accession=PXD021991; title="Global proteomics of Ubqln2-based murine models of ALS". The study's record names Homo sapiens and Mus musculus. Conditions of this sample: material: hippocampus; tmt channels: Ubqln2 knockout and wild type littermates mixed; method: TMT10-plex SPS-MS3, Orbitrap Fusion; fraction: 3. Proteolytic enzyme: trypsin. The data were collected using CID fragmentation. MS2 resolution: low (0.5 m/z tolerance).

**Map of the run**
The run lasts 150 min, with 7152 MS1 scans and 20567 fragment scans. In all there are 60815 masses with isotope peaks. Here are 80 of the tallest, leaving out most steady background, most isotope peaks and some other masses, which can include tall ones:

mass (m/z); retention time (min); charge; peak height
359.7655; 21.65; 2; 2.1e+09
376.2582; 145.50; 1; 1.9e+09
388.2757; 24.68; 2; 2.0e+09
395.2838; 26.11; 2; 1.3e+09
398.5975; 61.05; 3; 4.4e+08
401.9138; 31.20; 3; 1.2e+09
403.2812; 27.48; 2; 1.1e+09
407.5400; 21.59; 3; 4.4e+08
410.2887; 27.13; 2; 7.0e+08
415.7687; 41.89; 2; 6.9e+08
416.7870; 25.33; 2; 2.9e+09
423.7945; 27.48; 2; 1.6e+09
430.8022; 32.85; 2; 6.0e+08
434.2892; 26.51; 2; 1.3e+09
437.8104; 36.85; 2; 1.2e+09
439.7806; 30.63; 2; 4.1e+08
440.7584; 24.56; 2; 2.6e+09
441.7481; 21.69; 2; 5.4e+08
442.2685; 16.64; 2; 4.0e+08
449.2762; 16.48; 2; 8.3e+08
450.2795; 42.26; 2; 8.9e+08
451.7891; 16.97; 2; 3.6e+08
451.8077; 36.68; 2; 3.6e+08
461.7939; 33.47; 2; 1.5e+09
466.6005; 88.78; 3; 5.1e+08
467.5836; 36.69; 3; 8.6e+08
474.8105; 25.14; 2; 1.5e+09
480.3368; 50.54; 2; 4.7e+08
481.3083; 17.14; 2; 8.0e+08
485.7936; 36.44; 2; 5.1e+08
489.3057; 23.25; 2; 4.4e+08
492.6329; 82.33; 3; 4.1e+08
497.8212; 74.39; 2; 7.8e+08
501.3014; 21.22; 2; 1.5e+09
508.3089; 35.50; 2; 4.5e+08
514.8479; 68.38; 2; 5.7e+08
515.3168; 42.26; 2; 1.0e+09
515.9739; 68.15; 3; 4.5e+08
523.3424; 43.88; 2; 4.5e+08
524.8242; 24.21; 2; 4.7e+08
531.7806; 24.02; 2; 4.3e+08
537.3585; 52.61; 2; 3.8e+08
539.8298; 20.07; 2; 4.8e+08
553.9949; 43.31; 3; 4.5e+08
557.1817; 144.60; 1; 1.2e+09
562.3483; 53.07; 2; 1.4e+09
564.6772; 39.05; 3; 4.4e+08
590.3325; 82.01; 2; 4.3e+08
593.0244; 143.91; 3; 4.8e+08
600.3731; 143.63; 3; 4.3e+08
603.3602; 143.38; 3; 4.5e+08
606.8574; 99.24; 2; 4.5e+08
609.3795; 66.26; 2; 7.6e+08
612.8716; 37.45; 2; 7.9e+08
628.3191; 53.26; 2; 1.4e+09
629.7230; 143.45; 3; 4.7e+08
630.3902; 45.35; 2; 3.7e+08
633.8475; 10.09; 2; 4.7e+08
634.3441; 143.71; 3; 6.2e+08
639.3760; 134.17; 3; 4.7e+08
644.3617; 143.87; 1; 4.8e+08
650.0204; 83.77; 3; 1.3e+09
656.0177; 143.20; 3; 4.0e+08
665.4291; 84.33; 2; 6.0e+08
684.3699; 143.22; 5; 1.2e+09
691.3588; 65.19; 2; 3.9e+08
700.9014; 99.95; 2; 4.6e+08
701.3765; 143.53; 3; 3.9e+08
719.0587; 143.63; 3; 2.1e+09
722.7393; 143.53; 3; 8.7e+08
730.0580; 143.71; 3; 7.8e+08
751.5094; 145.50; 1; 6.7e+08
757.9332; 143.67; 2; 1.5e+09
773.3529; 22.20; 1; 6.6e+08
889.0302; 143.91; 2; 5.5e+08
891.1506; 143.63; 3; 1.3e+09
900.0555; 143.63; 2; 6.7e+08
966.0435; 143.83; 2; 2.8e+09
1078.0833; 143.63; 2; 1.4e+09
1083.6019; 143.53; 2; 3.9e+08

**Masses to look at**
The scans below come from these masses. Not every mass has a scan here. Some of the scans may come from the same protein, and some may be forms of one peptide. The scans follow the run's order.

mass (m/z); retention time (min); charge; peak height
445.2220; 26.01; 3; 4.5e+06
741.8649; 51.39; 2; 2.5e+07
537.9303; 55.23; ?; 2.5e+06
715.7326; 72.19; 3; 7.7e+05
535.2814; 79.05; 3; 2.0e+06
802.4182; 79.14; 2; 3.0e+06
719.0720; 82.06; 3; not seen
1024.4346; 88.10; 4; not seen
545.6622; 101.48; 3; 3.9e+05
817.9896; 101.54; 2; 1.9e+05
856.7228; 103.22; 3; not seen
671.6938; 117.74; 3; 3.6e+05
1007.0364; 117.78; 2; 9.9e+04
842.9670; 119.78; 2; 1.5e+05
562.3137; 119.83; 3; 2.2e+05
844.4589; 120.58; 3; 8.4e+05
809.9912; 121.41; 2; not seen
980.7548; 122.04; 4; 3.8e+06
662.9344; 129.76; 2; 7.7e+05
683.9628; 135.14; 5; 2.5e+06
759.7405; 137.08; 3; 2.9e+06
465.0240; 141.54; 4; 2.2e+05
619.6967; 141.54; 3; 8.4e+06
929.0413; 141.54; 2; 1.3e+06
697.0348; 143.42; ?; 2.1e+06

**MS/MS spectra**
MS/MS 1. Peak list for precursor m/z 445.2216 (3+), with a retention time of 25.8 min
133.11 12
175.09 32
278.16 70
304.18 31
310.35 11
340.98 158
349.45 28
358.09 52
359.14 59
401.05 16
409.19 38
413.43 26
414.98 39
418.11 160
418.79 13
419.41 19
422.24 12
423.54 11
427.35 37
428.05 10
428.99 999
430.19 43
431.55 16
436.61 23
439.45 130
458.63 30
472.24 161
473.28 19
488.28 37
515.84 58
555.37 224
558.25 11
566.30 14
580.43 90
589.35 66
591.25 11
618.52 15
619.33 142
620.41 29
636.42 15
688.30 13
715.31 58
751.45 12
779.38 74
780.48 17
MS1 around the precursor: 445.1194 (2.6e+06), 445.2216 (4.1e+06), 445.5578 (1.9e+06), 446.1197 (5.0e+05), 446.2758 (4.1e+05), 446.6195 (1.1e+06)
Peak labels: {"175.09": "y1 +R", "304.18": "y2 +E", "418.11": "y3 +N", "555.37": "y4 +H", "278.16": "y4²⁺", "715.31": "y5 +C[Carbamidomethyl]", "358.09": "y5²⁺", "488.28": "y7²⁺ +LF", "359.14": "b1 +[TMT6plex]-E", "472.24": "b2 +L", "619.33": "b3 +F", "779.38": "b4 +C[Carbamidomethyl]", "458.63": "b5²⁺ +H", "515.84": "b6²⁺ +N", "580.43": "b7²⁺ +E", "439.45": "parent-H2O³⁺", "473.28": "b2 M+1", "620.41": "b3 M+1", "780.48": "b4 M+1"}
Top candidate: [TMT6plex]-ELFC[Carbamidomethyl]HNER
Match confidence: 99%

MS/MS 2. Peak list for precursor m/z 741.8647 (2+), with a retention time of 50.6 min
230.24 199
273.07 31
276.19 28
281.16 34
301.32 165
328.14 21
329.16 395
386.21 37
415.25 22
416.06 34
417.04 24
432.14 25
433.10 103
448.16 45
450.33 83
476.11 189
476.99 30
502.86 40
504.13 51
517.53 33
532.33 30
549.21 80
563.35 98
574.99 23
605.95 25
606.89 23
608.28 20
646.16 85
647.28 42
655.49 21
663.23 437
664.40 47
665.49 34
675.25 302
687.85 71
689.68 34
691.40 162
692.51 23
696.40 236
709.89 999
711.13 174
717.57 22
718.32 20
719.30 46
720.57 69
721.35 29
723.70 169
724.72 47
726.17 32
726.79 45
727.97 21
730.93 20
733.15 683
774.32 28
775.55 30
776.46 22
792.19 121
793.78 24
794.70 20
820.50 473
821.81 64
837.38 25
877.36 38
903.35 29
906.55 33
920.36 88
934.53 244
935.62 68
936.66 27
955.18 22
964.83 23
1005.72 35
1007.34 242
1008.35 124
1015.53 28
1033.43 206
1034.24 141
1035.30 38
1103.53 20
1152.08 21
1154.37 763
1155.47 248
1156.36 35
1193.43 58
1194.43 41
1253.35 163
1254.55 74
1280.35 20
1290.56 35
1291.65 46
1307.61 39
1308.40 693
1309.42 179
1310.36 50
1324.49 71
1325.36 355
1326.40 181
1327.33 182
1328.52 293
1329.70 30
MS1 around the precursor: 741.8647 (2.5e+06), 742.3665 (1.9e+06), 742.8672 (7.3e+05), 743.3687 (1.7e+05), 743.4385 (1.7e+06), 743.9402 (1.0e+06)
Peak labels: {"450.33": "y3 +C[Carbamidomethyl]DR", "549.21": "y4 +V", "663.23": "y5 +N", "792.19": "y6 +E", "920.36": "y7 +Q", "1007.34": "y8 +S", "1154.37": "y9 +F", "329.16": "b1 +[TMT6plex]-V", "476.11": "b2 +F", "563.35": "b3 +S", "691.40": "b4 +Q", "820.50": "b5 +E", "934.53": "b6 +N", "1033.43": "b7 +V", "1193.43": "b8 +C[Carbamidomethyl]", "1308.40": "b9 +D", "273.07": "y2-NH3", "432.14": "y3-H2O", "433.10": "y3-NH3", "646.16": "y5-NH3", "774.32": "y6-H2O", "903.35": "y7-NH3", "1015.53": "b7-H2O", "1290.56": "b9-H2O", "1291.65": "b9-NH3", "301.32": "a1", "448.16": "a2", "733.15": "parent-H2O²⁺", "476.99": "b2 M+1", "647.28": "y5-NH3 M+1", "664.40": "y5 M+1", "692.51": "b4 M+1", "935.62": "b6 M+1", "1008.35": "y8 M+1", "1034.24": "b7 M+1", "1155.47": "y9 M+1", "1194.43": "b8 M+1", "1309.42": "b9 M+1"}
Top candidate: [TMT6plex]-VFSQENVC[Carbamidomethyl]DR
Match confidence: 99%

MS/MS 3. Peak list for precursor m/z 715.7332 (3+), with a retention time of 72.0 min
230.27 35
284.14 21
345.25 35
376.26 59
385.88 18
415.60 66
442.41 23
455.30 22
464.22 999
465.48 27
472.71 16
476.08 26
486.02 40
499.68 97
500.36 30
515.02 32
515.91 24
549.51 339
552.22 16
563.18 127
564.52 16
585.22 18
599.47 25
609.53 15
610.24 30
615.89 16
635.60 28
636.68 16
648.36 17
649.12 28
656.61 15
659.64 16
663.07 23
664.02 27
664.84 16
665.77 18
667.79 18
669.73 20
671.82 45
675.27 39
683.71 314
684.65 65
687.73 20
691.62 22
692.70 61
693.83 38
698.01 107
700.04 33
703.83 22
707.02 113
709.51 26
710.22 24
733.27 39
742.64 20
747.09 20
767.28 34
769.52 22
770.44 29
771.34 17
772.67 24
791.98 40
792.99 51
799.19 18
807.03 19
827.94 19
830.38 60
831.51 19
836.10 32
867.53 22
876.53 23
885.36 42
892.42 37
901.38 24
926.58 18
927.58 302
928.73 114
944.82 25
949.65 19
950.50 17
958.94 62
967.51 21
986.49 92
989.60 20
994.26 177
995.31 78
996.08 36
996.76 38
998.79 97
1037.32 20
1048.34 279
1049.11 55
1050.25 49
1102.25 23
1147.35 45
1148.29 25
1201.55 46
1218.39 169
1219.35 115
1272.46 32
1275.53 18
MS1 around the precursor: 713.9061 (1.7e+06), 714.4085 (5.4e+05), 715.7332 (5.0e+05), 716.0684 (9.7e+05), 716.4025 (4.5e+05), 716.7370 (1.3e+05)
Peak labels: {"376.26": "y1 +K[TMT6plex]", "830.38": "y3 +PK[TMT6plex]", "927.58": "y4 +P", "464.22": "y4²⁺", "998.79": "y5 +A", "499.68": "y5²⁺", "549.51": "y6²⁺ +V", "700.04": "y9²⁺ +EGD", "791.98": "y11²⁺ +PS", "345.25": "b1 +[TMT6plex]-D", "476.08": "b2 +M", "563.18": "b3 +S", "1048.34": "b8", "1147.35": "b9 +V", "1218.39": "b10 +A", "707.02": "b12²⁺ +PP", "885.36": "b13²⁺ +K[TMT6plex]", "698.01": "b12-H2O²⁺", "831.51": "y3 M+1", "928.73": "y4 M+1", "1148.29": "b9 M+1", "1219.35": "b10 M+1"}
Top candidate: [TMT6plex]-DMSPSEGDVAPPK[TMT6plex]K[TMT6plex]
Match confidence: 99%

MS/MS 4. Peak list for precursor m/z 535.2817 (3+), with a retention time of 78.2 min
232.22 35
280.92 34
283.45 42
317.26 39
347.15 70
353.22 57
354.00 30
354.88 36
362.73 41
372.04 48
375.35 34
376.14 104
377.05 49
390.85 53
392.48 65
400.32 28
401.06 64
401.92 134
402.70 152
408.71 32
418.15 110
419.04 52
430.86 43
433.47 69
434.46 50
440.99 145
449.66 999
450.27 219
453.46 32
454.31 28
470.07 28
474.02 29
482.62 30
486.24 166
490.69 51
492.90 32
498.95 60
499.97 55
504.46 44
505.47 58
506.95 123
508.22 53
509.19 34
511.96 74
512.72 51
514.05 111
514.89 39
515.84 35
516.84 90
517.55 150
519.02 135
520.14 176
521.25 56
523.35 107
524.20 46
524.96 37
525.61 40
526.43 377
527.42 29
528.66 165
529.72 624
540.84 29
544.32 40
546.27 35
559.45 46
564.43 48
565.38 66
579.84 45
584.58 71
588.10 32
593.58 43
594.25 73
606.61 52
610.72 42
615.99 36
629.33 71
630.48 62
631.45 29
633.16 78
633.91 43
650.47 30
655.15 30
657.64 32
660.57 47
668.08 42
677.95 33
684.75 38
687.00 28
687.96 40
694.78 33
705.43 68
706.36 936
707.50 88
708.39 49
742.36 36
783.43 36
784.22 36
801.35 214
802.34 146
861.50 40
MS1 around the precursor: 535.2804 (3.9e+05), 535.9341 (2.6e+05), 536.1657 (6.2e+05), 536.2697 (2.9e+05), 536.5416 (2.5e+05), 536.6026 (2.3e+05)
Peak labels: {"347.15": "y3 +DGR", "418.15": "y4 +A", "546.27": "y5 +Q", "633.16": "y6 +S", "801.35": "y8 +PA", "449.66": "y9²⁺ +P", "523.35": "y10²⁺ +F", "706.36": "b4", "486.24": "b7²⁺ +PPA", "707.50": "b4 M+1"}
Top candidate: [TMT6plex]-LSEFPPASQADGR
Match confidence: 99%

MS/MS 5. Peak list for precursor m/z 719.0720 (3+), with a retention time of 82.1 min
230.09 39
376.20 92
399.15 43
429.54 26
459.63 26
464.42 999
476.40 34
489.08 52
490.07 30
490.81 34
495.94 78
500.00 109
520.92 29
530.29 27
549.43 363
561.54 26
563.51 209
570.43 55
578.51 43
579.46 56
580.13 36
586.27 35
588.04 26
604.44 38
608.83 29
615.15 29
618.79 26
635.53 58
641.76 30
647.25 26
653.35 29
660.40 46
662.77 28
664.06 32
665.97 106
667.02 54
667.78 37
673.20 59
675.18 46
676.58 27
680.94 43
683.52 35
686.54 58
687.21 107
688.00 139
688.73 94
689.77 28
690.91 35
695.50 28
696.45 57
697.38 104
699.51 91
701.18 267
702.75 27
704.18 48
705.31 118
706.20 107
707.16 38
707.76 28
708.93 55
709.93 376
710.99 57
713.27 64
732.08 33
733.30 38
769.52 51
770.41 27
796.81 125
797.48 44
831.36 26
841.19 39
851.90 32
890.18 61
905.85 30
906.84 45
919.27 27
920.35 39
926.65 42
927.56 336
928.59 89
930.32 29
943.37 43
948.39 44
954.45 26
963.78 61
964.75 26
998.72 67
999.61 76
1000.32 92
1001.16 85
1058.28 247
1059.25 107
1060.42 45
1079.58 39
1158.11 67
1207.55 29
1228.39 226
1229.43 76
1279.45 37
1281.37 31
Peak labels: {"376.20": "y1 +K[TMT6plex]", "927.56": "y4 +PPK[TMT6plex]", "464.42": "y4²⁺", "998.72": "y5 +A", "500.00": "y5²⁺", "549.43": "y6²⁺ +V", "796.81": "y11²⁺", "660.40": "b4", "943.37": "b7 +PEG", "1058.28": "b8 +D", "1228.39": "b10 +VA", "928.59": "y4 M+1", "1059.25": "b8 M+1", "1229.43": "b10 M+1"}
Top candidate: [TMT6plex]-DMSPPEGDVAPPK[TMT6plex]K[TMT6plex]
Match confidence: 99%

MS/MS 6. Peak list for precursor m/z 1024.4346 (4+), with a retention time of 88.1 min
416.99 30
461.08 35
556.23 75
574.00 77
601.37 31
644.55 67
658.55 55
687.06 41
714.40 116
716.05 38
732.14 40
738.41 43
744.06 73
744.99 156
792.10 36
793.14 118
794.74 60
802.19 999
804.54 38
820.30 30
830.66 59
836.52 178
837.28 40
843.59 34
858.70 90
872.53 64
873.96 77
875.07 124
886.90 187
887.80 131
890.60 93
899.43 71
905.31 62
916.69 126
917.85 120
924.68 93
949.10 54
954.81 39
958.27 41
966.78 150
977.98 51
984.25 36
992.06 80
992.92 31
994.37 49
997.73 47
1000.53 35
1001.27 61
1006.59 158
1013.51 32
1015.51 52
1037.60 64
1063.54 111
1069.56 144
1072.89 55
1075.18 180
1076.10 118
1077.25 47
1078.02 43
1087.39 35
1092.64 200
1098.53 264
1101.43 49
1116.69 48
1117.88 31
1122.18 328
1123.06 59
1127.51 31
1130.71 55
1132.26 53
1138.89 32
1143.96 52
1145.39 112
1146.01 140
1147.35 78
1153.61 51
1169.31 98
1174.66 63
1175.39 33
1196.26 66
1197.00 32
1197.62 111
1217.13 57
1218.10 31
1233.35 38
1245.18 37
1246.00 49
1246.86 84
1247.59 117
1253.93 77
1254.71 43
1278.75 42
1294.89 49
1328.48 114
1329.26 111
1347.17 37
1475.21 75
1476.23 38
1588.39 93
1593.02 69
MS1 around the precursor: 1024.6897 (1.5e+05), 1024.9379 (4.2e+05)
Peak labels: {"802.19": "y12²⁺", "858.70": "y13²⁺ +I", "886.90": "y14²⁺ +G", "1075.18": "y17²⁺ +DTC[Carbamidomethyl]", "836.52": "y20³⁺ +DDQ", "1475.21": "y24²⁺", "1069.56": "y26³⁺ +QQ", "1098.53": "y27³⁺ +S", "1122.18": "y28³⁺ +A", "732.14": "b7", "1233.35": "b12", "556.23": "b5-H2O", "714.40": "b7-H2O", "1328.48": "b13-H2O", "1246.86": "y32³⁺ or b23²⁺"}
Top candidate: [Acetyl]-AEDSESAASQQSLELDDQDTC[Carbamidomethyl]GIDGDNEEETEHAK[TMT6plex]
Match confidence: 99%

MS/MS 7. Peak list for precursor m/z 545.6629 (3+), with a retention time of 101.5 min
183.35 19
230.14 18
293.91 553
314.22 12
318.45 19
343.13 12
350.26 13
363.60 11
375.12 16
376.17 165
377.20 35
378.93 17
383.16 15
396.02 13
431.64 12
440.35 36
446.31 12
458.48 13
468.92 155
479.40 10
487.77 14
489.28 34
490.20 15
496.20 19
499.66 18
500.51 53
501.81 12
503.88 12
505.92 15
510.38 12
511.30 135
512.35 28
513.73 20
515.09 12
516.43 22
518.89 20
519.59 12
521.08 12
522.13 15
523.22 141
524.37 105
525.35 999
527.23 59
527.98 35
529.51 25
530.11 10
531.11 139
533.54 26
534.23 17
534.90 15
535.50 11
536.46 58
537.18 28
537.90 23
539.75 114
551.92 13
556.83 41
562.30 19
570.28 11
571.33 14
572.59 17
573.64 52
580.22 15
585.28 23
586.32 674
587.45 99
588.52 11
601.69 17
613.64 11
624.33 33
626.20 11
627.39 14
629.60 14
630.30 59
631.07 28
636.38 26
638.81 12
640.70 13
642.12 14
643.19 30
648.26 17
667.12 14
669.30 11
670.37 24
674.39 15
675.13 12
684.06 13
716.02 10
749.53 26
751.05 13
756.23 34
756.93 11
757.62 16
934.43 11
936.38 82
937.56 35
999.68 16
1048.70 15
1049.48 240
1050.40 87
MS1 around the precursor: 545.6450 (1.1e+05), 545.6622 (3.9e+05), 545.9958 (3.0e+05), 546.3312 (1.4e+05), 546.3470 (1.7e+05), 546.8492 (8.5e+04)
Peak labels: {"376.17": "y1 +K[TMT6plex]", "489.28": "y2 +I", "586.32": "y3 +P", "293.91": "y3²⁺", "531.11": "b3 +[TMT6plex]-M[Oxidation]GP", "440.35": "b7²⁺", "936.38": "b8 +G", "468.92": "b8²⁺", "1049.48": "b9 +L", "525.35": "b9²⁺", "573.64": "b10²⁺ +P", "539.75": "parent-H2O³⁺", "490.20": "y2 M+1", "587.45": "y3 M+1", "937.56": "b8 M+1", "1050.40": "b9 M+1"}
Top candidate: [TMT6plex]-M[Oxidation]GPPPPGGLPIK[TMT6plex]
Match confidence: 99%

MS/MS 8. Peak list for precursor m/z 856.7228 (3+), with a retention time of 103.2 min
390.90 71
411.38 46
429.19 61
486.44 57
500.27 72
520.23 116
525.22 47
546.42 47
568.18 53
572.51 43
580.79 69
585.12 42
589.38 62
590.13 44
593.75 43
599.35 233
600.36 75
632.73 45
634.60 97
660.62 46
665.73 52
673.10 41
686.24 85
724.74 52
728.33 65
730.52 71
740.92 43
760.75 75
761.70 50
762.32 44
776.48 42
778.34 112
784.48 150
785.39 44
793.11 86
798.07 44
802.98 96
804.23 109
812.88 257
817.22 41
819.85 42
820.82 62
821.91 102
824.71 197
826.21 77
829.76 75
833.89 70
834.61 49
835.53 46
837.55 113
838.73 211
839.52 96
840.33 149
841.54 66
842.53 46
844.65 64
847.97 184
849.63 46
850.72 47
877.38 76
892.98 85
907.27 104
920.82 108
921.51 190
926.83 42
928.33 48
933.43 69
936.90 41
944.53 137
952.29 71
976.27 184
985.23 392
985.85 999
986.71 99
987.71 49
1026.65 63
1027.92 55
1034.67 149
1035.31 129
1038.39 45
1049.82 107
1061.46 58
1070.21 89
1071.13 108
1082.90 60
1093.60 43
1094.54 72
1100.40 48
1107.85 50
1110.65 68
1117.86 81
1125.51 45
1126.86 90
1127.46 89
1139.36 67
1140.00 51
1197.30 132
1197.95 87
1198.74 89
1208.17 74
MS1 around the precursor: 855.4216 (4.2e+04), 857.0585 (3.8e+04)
Peak labels: {"520.23": "y4", "762.32": "y6 +EL", "877.38": "y7 +D", "1093.60": "y9 +SE", "686.24": "y11²⁺ +YD", "784.48": "y13²⁺ +PV", "812.88": "y14²⁺ +G", "920.82": "y16²⁺ +ES", "985.85": "y17²⁺ +E", "1035.31": "y18²⁺ +V", "1126.86": "y20²⁺ +IA", "429.19": "b4", "500.27": "b5 +A", "728.33": "b7 +VE", "944.53": "b9 +ES", "837.55": "b16-H2O²⁺", "599.35": "b6 or b12²⁺"}
Top candidate: SEVIAVEESGPVYDSEDELEESR
Match confidence: 99%

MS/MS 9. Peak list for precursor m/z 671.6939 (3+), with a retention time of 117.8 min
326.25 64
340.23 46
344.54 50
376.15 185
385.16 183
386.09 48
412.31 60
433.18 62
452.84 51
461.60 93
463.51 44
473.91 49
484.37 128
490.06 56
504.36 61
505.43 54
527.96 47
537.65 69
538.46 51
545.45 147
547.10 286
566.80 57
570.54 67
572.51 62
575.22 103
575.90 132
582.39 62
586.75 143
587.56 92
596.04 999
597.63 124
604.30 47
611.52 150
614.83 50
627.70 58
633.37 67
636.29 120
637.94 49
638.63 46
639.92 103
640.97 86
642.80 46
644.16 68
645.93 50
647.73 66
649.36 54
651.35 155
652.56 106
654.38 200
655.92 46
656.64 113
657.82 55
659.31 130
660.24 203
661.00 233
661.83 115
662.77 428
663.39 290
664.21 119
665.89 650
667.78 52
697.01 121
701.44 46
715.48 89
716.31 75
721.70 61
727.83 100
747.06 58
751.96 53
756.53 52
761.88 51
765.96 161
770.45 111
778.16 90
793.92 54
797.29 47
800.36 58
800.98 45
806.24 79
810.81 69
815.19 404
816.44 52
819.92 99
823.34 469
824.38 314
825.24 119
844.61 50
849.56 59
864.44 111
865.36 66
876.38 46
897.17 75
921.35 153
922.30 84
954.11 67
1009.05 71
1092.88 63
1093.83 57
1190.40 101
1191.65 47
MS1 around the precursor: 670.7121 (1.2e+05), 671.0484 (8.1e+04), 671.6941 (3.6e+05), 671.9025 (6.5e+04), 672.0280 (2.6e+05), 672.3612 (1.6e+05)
Peak labels: {"385.16": "y3 +PLR", "484.37": "y4 +V", "823.34": "y7 +PLE", "547.10": "y10²⁺ +PAT", "575.22": "y11²⁺ +G", "727.83": "y14²⁺ +SSM", "864.44": "b6", "921.35": "b7 +G", "545.45": "b9²⁺ +PA", "1190.40": "b10 +T", "596.04": "b10²⁺", "815.19": "b14²⁺", "586.75": "b10-H2O²⁺", "665.89": "parent-H2O³⁺", "386.09": "y3 M+1", "824.38": "y7 M+1", "865.36": "b6 M+1", "922.30": "b7 M+1"}
Top candidate: [TMT6plex]-NTNSSMGPATPLEVPLR
Match confidence: 98%

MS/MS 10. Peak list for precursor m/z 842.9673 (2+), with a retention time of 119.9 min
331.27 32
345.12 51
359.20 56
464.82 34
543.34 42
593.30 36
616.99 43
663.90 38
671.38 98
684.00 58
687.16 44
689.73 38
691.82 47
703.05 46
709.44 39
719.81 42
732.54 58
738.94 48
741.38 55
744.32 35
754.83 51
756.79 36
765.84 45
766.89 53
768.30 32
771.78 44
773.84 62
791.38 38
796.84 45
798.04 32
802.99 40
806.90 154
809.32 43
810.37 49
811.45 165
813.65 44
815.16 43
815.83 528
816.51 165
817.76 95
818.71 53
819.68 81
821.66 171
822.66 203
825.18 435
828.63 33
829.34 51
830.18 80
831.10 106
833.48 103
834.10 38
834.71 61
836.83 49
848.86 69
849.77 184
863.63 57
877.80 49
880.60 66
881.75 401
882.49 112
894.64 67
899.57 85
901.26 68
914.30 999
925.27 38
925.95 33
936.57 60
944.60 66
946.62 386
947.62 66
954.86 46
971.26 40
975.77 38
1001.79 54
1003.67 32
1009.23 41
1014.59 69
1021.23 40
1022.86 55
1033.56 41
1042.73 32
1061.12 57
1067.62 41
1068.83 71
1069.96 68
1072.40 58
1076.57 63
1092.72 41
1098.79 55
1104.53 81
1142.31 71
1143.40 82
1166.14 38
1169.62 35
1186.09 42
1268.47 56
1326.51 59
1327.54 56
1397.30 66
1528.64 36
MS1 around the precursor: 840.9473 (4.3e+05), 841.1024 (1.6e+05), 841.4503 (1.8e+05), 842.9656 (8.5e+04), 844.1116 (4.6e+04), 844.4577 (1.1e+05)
Peak labels: {"741.38": "y7", "1014.59": "y9 +LC[Carbamidomethyl]", "359.20": "b1 +[TMT6plex]-E", "543.34": "b3 +AI", "671.38": "b4 +Q", "944.60": "b6 +LC[Carbamidomethyl]", "1169.62": "b9 +GPA", "331.27": "a1"}
Top candidate: [TMT6plex]-EAIQLC[Carbamidomethyl]GPAVELR
Match confidence: 90%

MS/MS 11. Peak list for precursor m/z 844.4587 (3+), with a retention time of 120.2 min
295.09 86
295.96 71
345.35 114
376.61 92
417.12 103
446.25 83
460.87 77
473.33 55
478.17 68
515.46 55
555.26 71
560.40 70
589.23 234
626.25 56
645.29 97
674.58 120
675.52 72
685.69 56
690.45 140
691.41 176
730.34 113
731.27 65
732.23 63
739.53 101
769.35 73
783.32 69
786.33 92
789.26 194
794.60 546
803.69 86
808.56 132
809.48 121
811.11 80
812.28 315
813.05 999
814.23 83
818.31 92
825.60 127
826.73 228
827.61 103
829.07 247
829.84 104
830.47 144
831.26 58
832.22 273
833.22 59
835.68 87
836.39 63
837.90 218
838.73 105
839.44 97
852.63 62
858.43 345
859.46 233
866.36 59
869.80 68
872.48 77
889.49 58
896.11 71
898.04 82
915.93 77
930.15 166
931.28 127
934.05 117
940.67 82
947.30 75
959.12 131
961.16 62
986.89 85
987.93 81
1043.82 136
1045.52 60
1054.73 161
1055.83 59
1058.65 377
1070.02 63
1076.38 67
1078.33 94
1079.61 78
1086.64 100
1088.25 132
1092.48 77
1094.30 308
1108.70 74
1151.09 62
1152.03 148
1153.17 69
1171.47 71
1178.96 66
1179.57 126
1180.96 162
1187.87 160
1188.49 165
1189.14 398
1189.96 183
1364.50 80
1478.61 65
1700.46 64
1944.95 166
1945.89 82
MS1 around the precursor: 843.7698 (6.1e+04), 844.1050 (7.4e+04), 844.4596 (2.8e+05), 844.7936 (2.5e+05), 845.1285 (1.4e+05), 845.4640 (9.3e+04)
Peak labels: {"589.23": "y3 +GRK[TMT6plex]", "295.09": "y3²⁺", "832.22": "y5 +QD", "1108.70": "y7 +FE", "1364.50": "y9 +QQ", "739.53": "y10²⁺ +I", "789.26": "y11²⁺ +V", "837.90": "y12²⁺ +P", "930.15": "y14²⁺ +GQ", "986.89": "y15²⁺ +L", "1043.82": "y16²⁺ +N", "1094.30": "y17²⁺ +T", "345.35": "b1 +[TMT6plex]-D", "446.25": "b2 +T", "560.40": "b3 +N", "730.34": "b5 +LG", "858.43": "b6 +Q", "1054.73": "b8 +PV", "786.33": "b12²⁺", "1078.33": "b17²⁺", "645.29": "a4", "830.47": "a6", "731.27": "b5 M+1", "833.22": "y5 M+1", "859.46": "b6 M+1", "1055.83": "b8 M+1"}
Top candidate: [TMT6plex]-DTNLGQPVIQQFEQDGRK[TMT6plex]
Match confidence: 99%

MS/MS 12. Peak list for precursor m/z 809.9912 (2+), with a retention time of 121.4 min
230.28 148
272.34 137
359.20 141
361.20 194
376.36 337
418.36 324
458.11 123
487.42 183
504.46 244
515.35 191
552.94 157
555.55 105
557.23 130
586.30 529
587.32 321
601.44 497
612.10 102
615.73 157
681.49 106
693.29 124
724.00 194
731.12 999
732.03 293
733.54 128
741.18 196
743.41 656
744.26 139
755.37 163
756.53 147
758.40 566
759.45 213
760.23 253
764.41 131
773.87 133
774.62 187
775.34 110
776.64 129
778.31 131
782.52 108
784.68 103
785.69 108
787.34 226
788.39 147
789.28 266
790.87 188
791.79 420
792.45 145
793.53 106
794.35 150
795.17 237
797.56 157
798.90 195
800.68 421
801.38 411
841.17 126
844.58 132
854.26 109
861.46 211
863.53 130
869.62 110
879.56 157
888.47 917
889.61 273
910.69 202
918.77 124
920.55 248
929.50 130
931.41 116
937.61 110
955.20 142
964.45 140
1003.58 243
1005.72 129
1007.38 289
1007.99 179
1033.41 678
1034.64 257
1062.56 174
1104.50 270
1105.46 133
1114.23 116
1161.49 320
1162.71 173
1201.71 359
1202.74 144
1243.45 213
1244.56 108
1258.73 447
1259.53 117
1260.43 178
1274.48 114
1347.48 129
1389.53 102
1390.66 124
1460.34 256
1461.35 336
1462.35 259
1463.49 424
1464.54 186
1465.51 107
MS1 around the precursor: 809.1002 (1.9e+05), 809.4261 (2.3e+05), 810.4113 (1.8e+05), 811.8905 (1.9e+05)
Relative to scan 7, this peptide measures about 16.00 Da lighter. The peaks in common include scan 7's y1 and y3. Shifted by that mass: that scan's b3 to 515.35, b8 to 920.55, b9 to 1033.41.
Peak labels: {"376.36": "y1 +K[TMT6plex]", "586.30": "y3 +PI", "910.69": "y7", "1007.38": "y8 +P", "504.46": "y8²⁺", "1104.50": "y9 +P", "552.94": "y9²⁺", "1201.71": "y10 +P", "601.44": "y10²⁺", "1258.73": "y11 +G", "361.20": "b1 +[TMT6plex]-M", "418.36": "b2 +G", "515.35": "b3 +P", "612.10": "b4 +P", "863.53": "b7 +PPG", "920.55": "b8 +G", "1033.41": "b9 +L", "1243.45": "b11 +PI", "359.20": "y1-NH3", "681.49": "y4-H2O or a5", "800.68": "parent-H2O²⁺", "1105.46": "y9 M+1", "1202.74": "y10 M+1", "1244.56": "b11 M+1", "1259.53": "y11 M+1"}
Top candidate: [TMT6plex]-MGPPPPGGLPIK[TMT6plex]
Match confidence: 99%

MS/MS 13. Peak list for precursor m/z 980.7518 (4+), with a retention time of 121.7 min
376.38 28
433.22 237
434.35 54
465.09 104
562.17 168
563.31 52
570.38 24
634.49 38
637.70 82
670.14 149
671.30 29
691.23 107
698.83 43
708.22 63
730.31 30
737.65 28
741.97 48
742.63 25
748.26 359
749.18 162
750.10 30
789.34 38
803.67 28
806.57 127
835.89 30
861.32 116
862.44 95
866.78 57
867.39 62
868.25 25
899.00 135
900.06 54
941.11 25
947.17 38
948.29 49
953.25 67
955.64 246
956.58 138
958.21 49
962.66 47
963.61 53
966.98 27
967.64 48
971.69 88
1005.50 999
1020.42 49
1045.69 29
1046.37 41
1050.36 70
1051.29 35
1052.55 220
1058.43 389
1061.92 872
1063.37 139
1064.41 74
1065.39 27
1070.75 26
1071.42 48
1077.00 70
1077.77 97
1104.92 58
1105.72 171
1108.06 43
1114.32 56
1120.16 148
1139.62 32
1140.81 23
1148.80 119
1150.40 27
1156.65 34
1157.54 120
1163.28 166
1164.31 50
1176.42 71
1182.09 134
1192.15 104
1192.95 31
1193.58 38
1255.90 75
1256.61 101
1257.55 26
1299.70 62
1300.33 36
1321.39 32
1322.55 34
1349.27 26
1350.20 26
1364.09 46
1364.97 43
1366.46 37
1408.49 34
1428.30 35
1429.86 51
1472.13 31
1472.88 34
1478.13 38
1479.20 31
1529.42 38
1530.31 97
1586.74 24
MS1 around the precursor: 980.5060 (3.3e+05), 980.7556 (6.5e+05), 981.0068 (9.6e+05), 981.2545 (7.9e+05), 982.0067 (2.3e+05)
Peak labels: {"433.22": "y2 +GK[TMT6plex]", "562.17": "y3 +E", "691.23": "y4 +E", "748.26": "y5 +G", "861.32": "y6 +L", "1063.37": "y8 +SD", "1321.39": "y10 +EE", "1408.49": "y11 +S", "465.09": "b7²⁺", "806.57": "b14²⁺", "899.00": "b16²⁺ +GQ", "955.64": "b17²⁺ +L", "1005.50": "b18²⁺ +V", "1061.92": "b19²⁺ +L", "1104.92": "b20²⁺ +S", "1148.80": "b21²⁺ +S", "1192.15": "b22²⁺ +S", "1256.61": "b23²⁺ +Q[Deamidated]", "1530.31": "b28²⁺", "1586.74": "b29²⁺ +L", "1046.37": "y8-NH3", "1052.55": "b19-H2O²⁺", "434.35": "y2 M+1", "563.31": "y3 M+1", "749.18": "y5 M+1", "1064.41": "y8 M+1"}
Top candidate: [TMT6plex]-LIAASSRPNQAGSEGQLVLSSSQ[Deamidated]SEESDLGEEGK[TMT6plex]
Match confidence: 45%
Alternatives: something else - 55%

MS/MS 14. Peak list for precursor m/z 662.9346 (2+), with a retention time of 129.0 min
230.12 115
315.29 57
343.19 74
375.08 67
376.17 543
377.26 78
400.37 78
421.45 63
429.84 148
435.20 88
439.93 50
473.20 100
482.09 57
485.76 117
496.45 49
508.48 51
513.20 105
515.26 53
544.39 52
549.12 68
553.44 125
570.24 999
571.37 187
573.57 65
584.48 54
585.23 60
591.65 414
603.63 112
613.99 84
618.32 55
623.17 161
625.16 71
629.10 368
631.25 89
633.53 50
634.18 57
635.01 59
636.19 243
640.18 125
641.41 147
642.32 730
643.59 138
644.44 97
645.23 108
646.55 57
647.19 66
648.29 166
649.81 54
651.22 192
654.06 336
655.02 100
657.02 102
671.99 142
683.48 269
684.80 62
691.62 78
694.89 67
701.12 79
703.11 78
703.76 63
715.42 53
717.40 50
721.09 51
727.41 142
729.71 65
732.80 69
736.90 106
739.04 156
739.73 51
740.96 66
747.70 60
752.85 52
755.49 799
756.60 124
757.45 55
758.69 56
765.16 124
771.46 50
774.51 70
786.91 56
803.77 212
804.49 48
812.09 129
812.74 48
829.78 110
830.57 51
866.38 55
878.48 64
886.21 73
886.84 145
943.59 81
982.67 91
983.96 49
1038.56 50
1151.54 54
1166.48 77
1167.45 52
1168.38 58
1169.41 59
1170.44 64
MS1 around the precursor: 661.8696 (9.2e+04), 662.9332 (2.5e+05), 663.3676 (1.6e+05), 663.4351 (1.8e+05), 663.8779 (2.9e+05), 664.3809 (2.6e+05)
Peak labels: {"376.17": "y1 +K[TMT6plex]", "473.20": "y2 +P", "570.24": "y3 +P", "683.48": "y4 +I", "982.67": "y7 +GLE", "343.19": "b1 +[TMT6plex]-L", "400.37": "b2 +G", "513.20": "b3 +L", "642.32": "b4 +E", "755.49": "b5 +I", "315.29": "a1", "654.06": "parent-H2O²⁺", "377.26": "y1 M+1", "571.37": "y3 M+1", "756.60": "b5 M+1"}
Top candidate: [TMT6plex]-LGLEIPPK[TMT6plex]
Match confidence: 99%

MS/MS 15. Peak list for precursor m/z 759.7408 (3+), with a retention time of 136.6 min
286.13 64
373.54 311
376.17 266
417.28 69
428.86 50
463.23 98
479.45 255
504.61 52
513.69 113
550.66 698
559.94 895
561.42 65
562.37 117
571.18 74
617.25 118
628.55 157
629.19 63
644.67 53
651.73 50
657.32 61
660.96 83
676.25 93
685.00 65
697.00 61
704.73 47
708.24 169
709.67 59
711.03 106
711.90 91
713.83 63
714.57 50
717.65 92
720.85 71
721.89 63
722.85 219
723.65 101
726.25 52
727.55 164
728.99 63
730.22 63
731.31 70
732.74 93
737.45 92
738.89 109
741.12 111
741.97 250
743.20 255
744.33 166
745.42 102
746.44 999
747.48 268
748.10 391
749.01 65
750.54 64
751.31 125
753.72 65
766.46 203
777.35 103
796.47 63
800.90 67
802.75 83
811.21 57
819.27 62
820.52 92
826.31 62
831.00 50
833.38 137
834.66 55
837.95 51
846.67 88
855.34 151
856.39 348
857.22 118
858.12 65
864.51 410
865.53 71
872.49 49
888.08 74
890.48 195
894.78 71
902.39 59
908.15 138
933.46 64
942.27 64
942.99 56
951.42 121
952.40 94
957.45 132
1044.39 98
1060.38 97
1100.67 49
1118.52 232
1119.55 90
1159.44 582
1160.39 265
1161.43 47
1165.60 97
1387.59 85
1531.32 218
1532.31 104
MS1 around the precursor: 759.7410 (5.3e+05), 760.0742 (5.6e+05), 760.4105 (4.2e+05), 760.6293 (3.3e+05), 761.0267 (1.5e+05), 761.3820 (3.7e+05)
Peak labels: {"376.17": "y1 +K[TMT6plex]", "463.23": "y2 +S", "746.44": "y5 +PVS", "373.54": "y5²⁺", "833.38": "y6 +S", "417.28": "y6²⁺", "890.48": "y7 +G", "1118.52": "y9 +PM", "559.94": "y9²⁺", "617.25": "y10²⁺ +D", "660.96": "y11²⁺ +S", "743.20": "b5", "856.39": "b6 +L", "957.45": "b7 +T", "1044.39": "b8 +S", "1159.44": "b9 +D", "1387.59": "b11 +PM", "722.85": "b12²⁺ +G", "766.46": "b13²⁺ +S", "864.51": "b15²⁺ +PV", "908.15": "b16²⁺ +S", "872.49": "y7-H2O", "713.83": "b12-H2O²⁺", "855.34": "b15-H2O²⁺", "550.66": "y9-H2O²⁺ or y3", "747.48": "y5 M+1", "857.22": "b6 M+1", "1119.55": "y9 M+1", "1160.39": "b9 M+1"}
Top candidate: [TMT6plex]-EVDGLLTSDPMGSPVSSK[TMT6plex]
Match confidence: 99%

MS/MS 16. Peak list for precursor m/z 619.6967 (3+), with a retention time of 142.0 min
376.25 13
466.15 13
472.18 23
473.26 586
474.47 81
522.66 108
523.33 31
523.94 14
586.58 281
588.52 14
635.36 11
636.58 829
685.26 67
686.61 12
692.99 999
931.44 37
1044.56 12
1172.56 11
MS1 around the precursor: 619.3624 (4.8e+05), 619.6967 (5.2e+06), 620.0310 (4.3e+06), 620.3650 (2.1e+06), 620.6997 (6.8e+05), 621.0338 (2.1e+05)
Peak labels: {"376.25": "y1 +K[TMT6plex]", "473.26": "y2 +P", "931.44": "b7", "1044.56": "b8 +L", "522.66": "b8²⁺", "1172.56": "b9 +Q", "636.58": "b10²⁺ +V", "692.99": "b11²⁺ +L", "586.58": "y3 or b9²⁺"}
Top candidate: [TMT6plex]-SEAALDDLQVLPK[TMT6plex]
Match confidence: 99%

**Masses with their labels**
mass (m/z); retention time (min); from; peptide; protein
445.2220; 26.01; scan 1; [TMT6plex]-ELFC[Carbamidomethyl]HNER; Pisd
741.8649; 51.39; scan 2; [TMT6plex]-VFSQENVC[Carbamidomethyl]DR; Cracdl
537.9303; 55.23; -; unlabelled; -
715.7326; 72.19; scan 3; [TMT6plex]-DMSPSEGDVAPPK[TMT6plex]K[TMT6plex]; Cracdl
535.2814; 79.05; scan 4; [TMT6plex]-LSEFPPASQADGR; Slc24a2 (or a close relative)
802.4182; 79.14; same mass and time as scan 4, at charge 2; [TMT6plex]-LSEFPPASQADGR; Slc24a2 (or a close relative)
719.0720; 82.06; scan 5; [TMT6plex]-DMSPPEGDVAPPK[TMT6plex]K[TMT6plex]; Cracdl
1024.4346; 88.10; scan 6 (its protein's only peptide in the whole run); [Acetyl]-AEDSESAASQQSLELDDQDTC[Carbamidomethyl]GIDGDNEEETEHAK[TMT6plex]; Nmt2 (rests on one peptide)
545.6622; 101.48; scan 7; [TMT6plex]-M[Oxidation]GPPPPGGLPIK[TMT6plex]; Cracdl
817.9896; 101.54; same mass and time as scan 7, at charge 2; [TMT6plex]-M[Oxidation]GPPPPGGLPIK[TMT6plex]; Cracdl
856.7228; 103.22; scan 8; SEVIAVEESGPVYDSEDELEESR; Cracdl
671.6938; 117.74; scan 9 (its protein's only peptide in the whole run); [TMT6plex]-NTNSSMGPATPLEVPLR; Tdrkh (rests on one peptide)
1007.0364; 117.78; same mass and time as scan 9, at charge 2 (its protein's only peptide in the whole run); [TMT6plex]-NTNSSMGPATPLEVPLR; Tdrkh (rests on one peptide)
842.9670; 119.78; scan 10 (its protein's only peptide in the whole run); [TMT6plex]-EAIQLC[Carbamidomethyl]GPAVELR; Nwd1 (rests on one peptide)
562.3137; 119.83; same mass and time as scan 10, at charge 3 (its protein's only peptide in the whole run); [TMT6plex]-EAIQLC[Carbamidomethyl]GPAVELR; Nwd1 (rests on one peptide)
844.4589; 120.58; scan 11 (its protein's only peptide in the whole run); [TMT6plex]-DTNLGQPVIQQFEQDGRK[TMT6plex]; F3 (rests on one peptide)
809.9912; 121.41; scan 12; [TMT6plex]-MGPPPPGGLPIK[TMT6plex]; Cracdl
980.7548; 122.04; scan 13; [TMT6plex]-LIAASSRPNQAGSEGQLVLSSSQ[Deamidated]SEESDLGEEGK[TMT6plex] (only a guess); Appl1, if the peptide is right
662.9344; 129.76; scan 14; [TMT6plex]-LGLEIPPK[TMT6plex]; Pisd
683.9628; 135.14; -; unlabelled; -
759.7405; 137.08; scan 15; [TMT6plex]-EVDGLLTSDPMGSPVSSK[TMT6plex]; Atxn2l
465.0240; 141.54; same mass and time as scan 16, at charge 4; [TMT6plex]-SEAALDDLQVLPK[TMT6plex]; Cracdl
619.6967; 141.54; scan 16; [TMT6plex]-SEAALDDLQVLPK[TMT6plex]; Cracdl
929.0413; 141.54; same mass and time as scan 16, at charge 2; [TMT6plex]-SEAALDDLQVLPK[TMT6plex]; Cracdl
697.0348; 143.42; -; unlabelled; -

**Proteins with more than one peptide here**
- Scans 1 and 14: 2 peptides of Phosphatidylserine decarboxylase proenzyme, mitochondrial (Pisd, Q8BSF4). These scans cover residues 91-98 and 294-301 of its 406 residues.
- Scans 2, 3, 5, 7, 8, 12 and 16: 6 peptides of Capping protein inhibiting regulator of actin like (Cracdl, E9Q3M9). These scans cover residues 61-83, 111-120, 134-145, 505-518, 568-581 and 828-840 of its 1175 residues.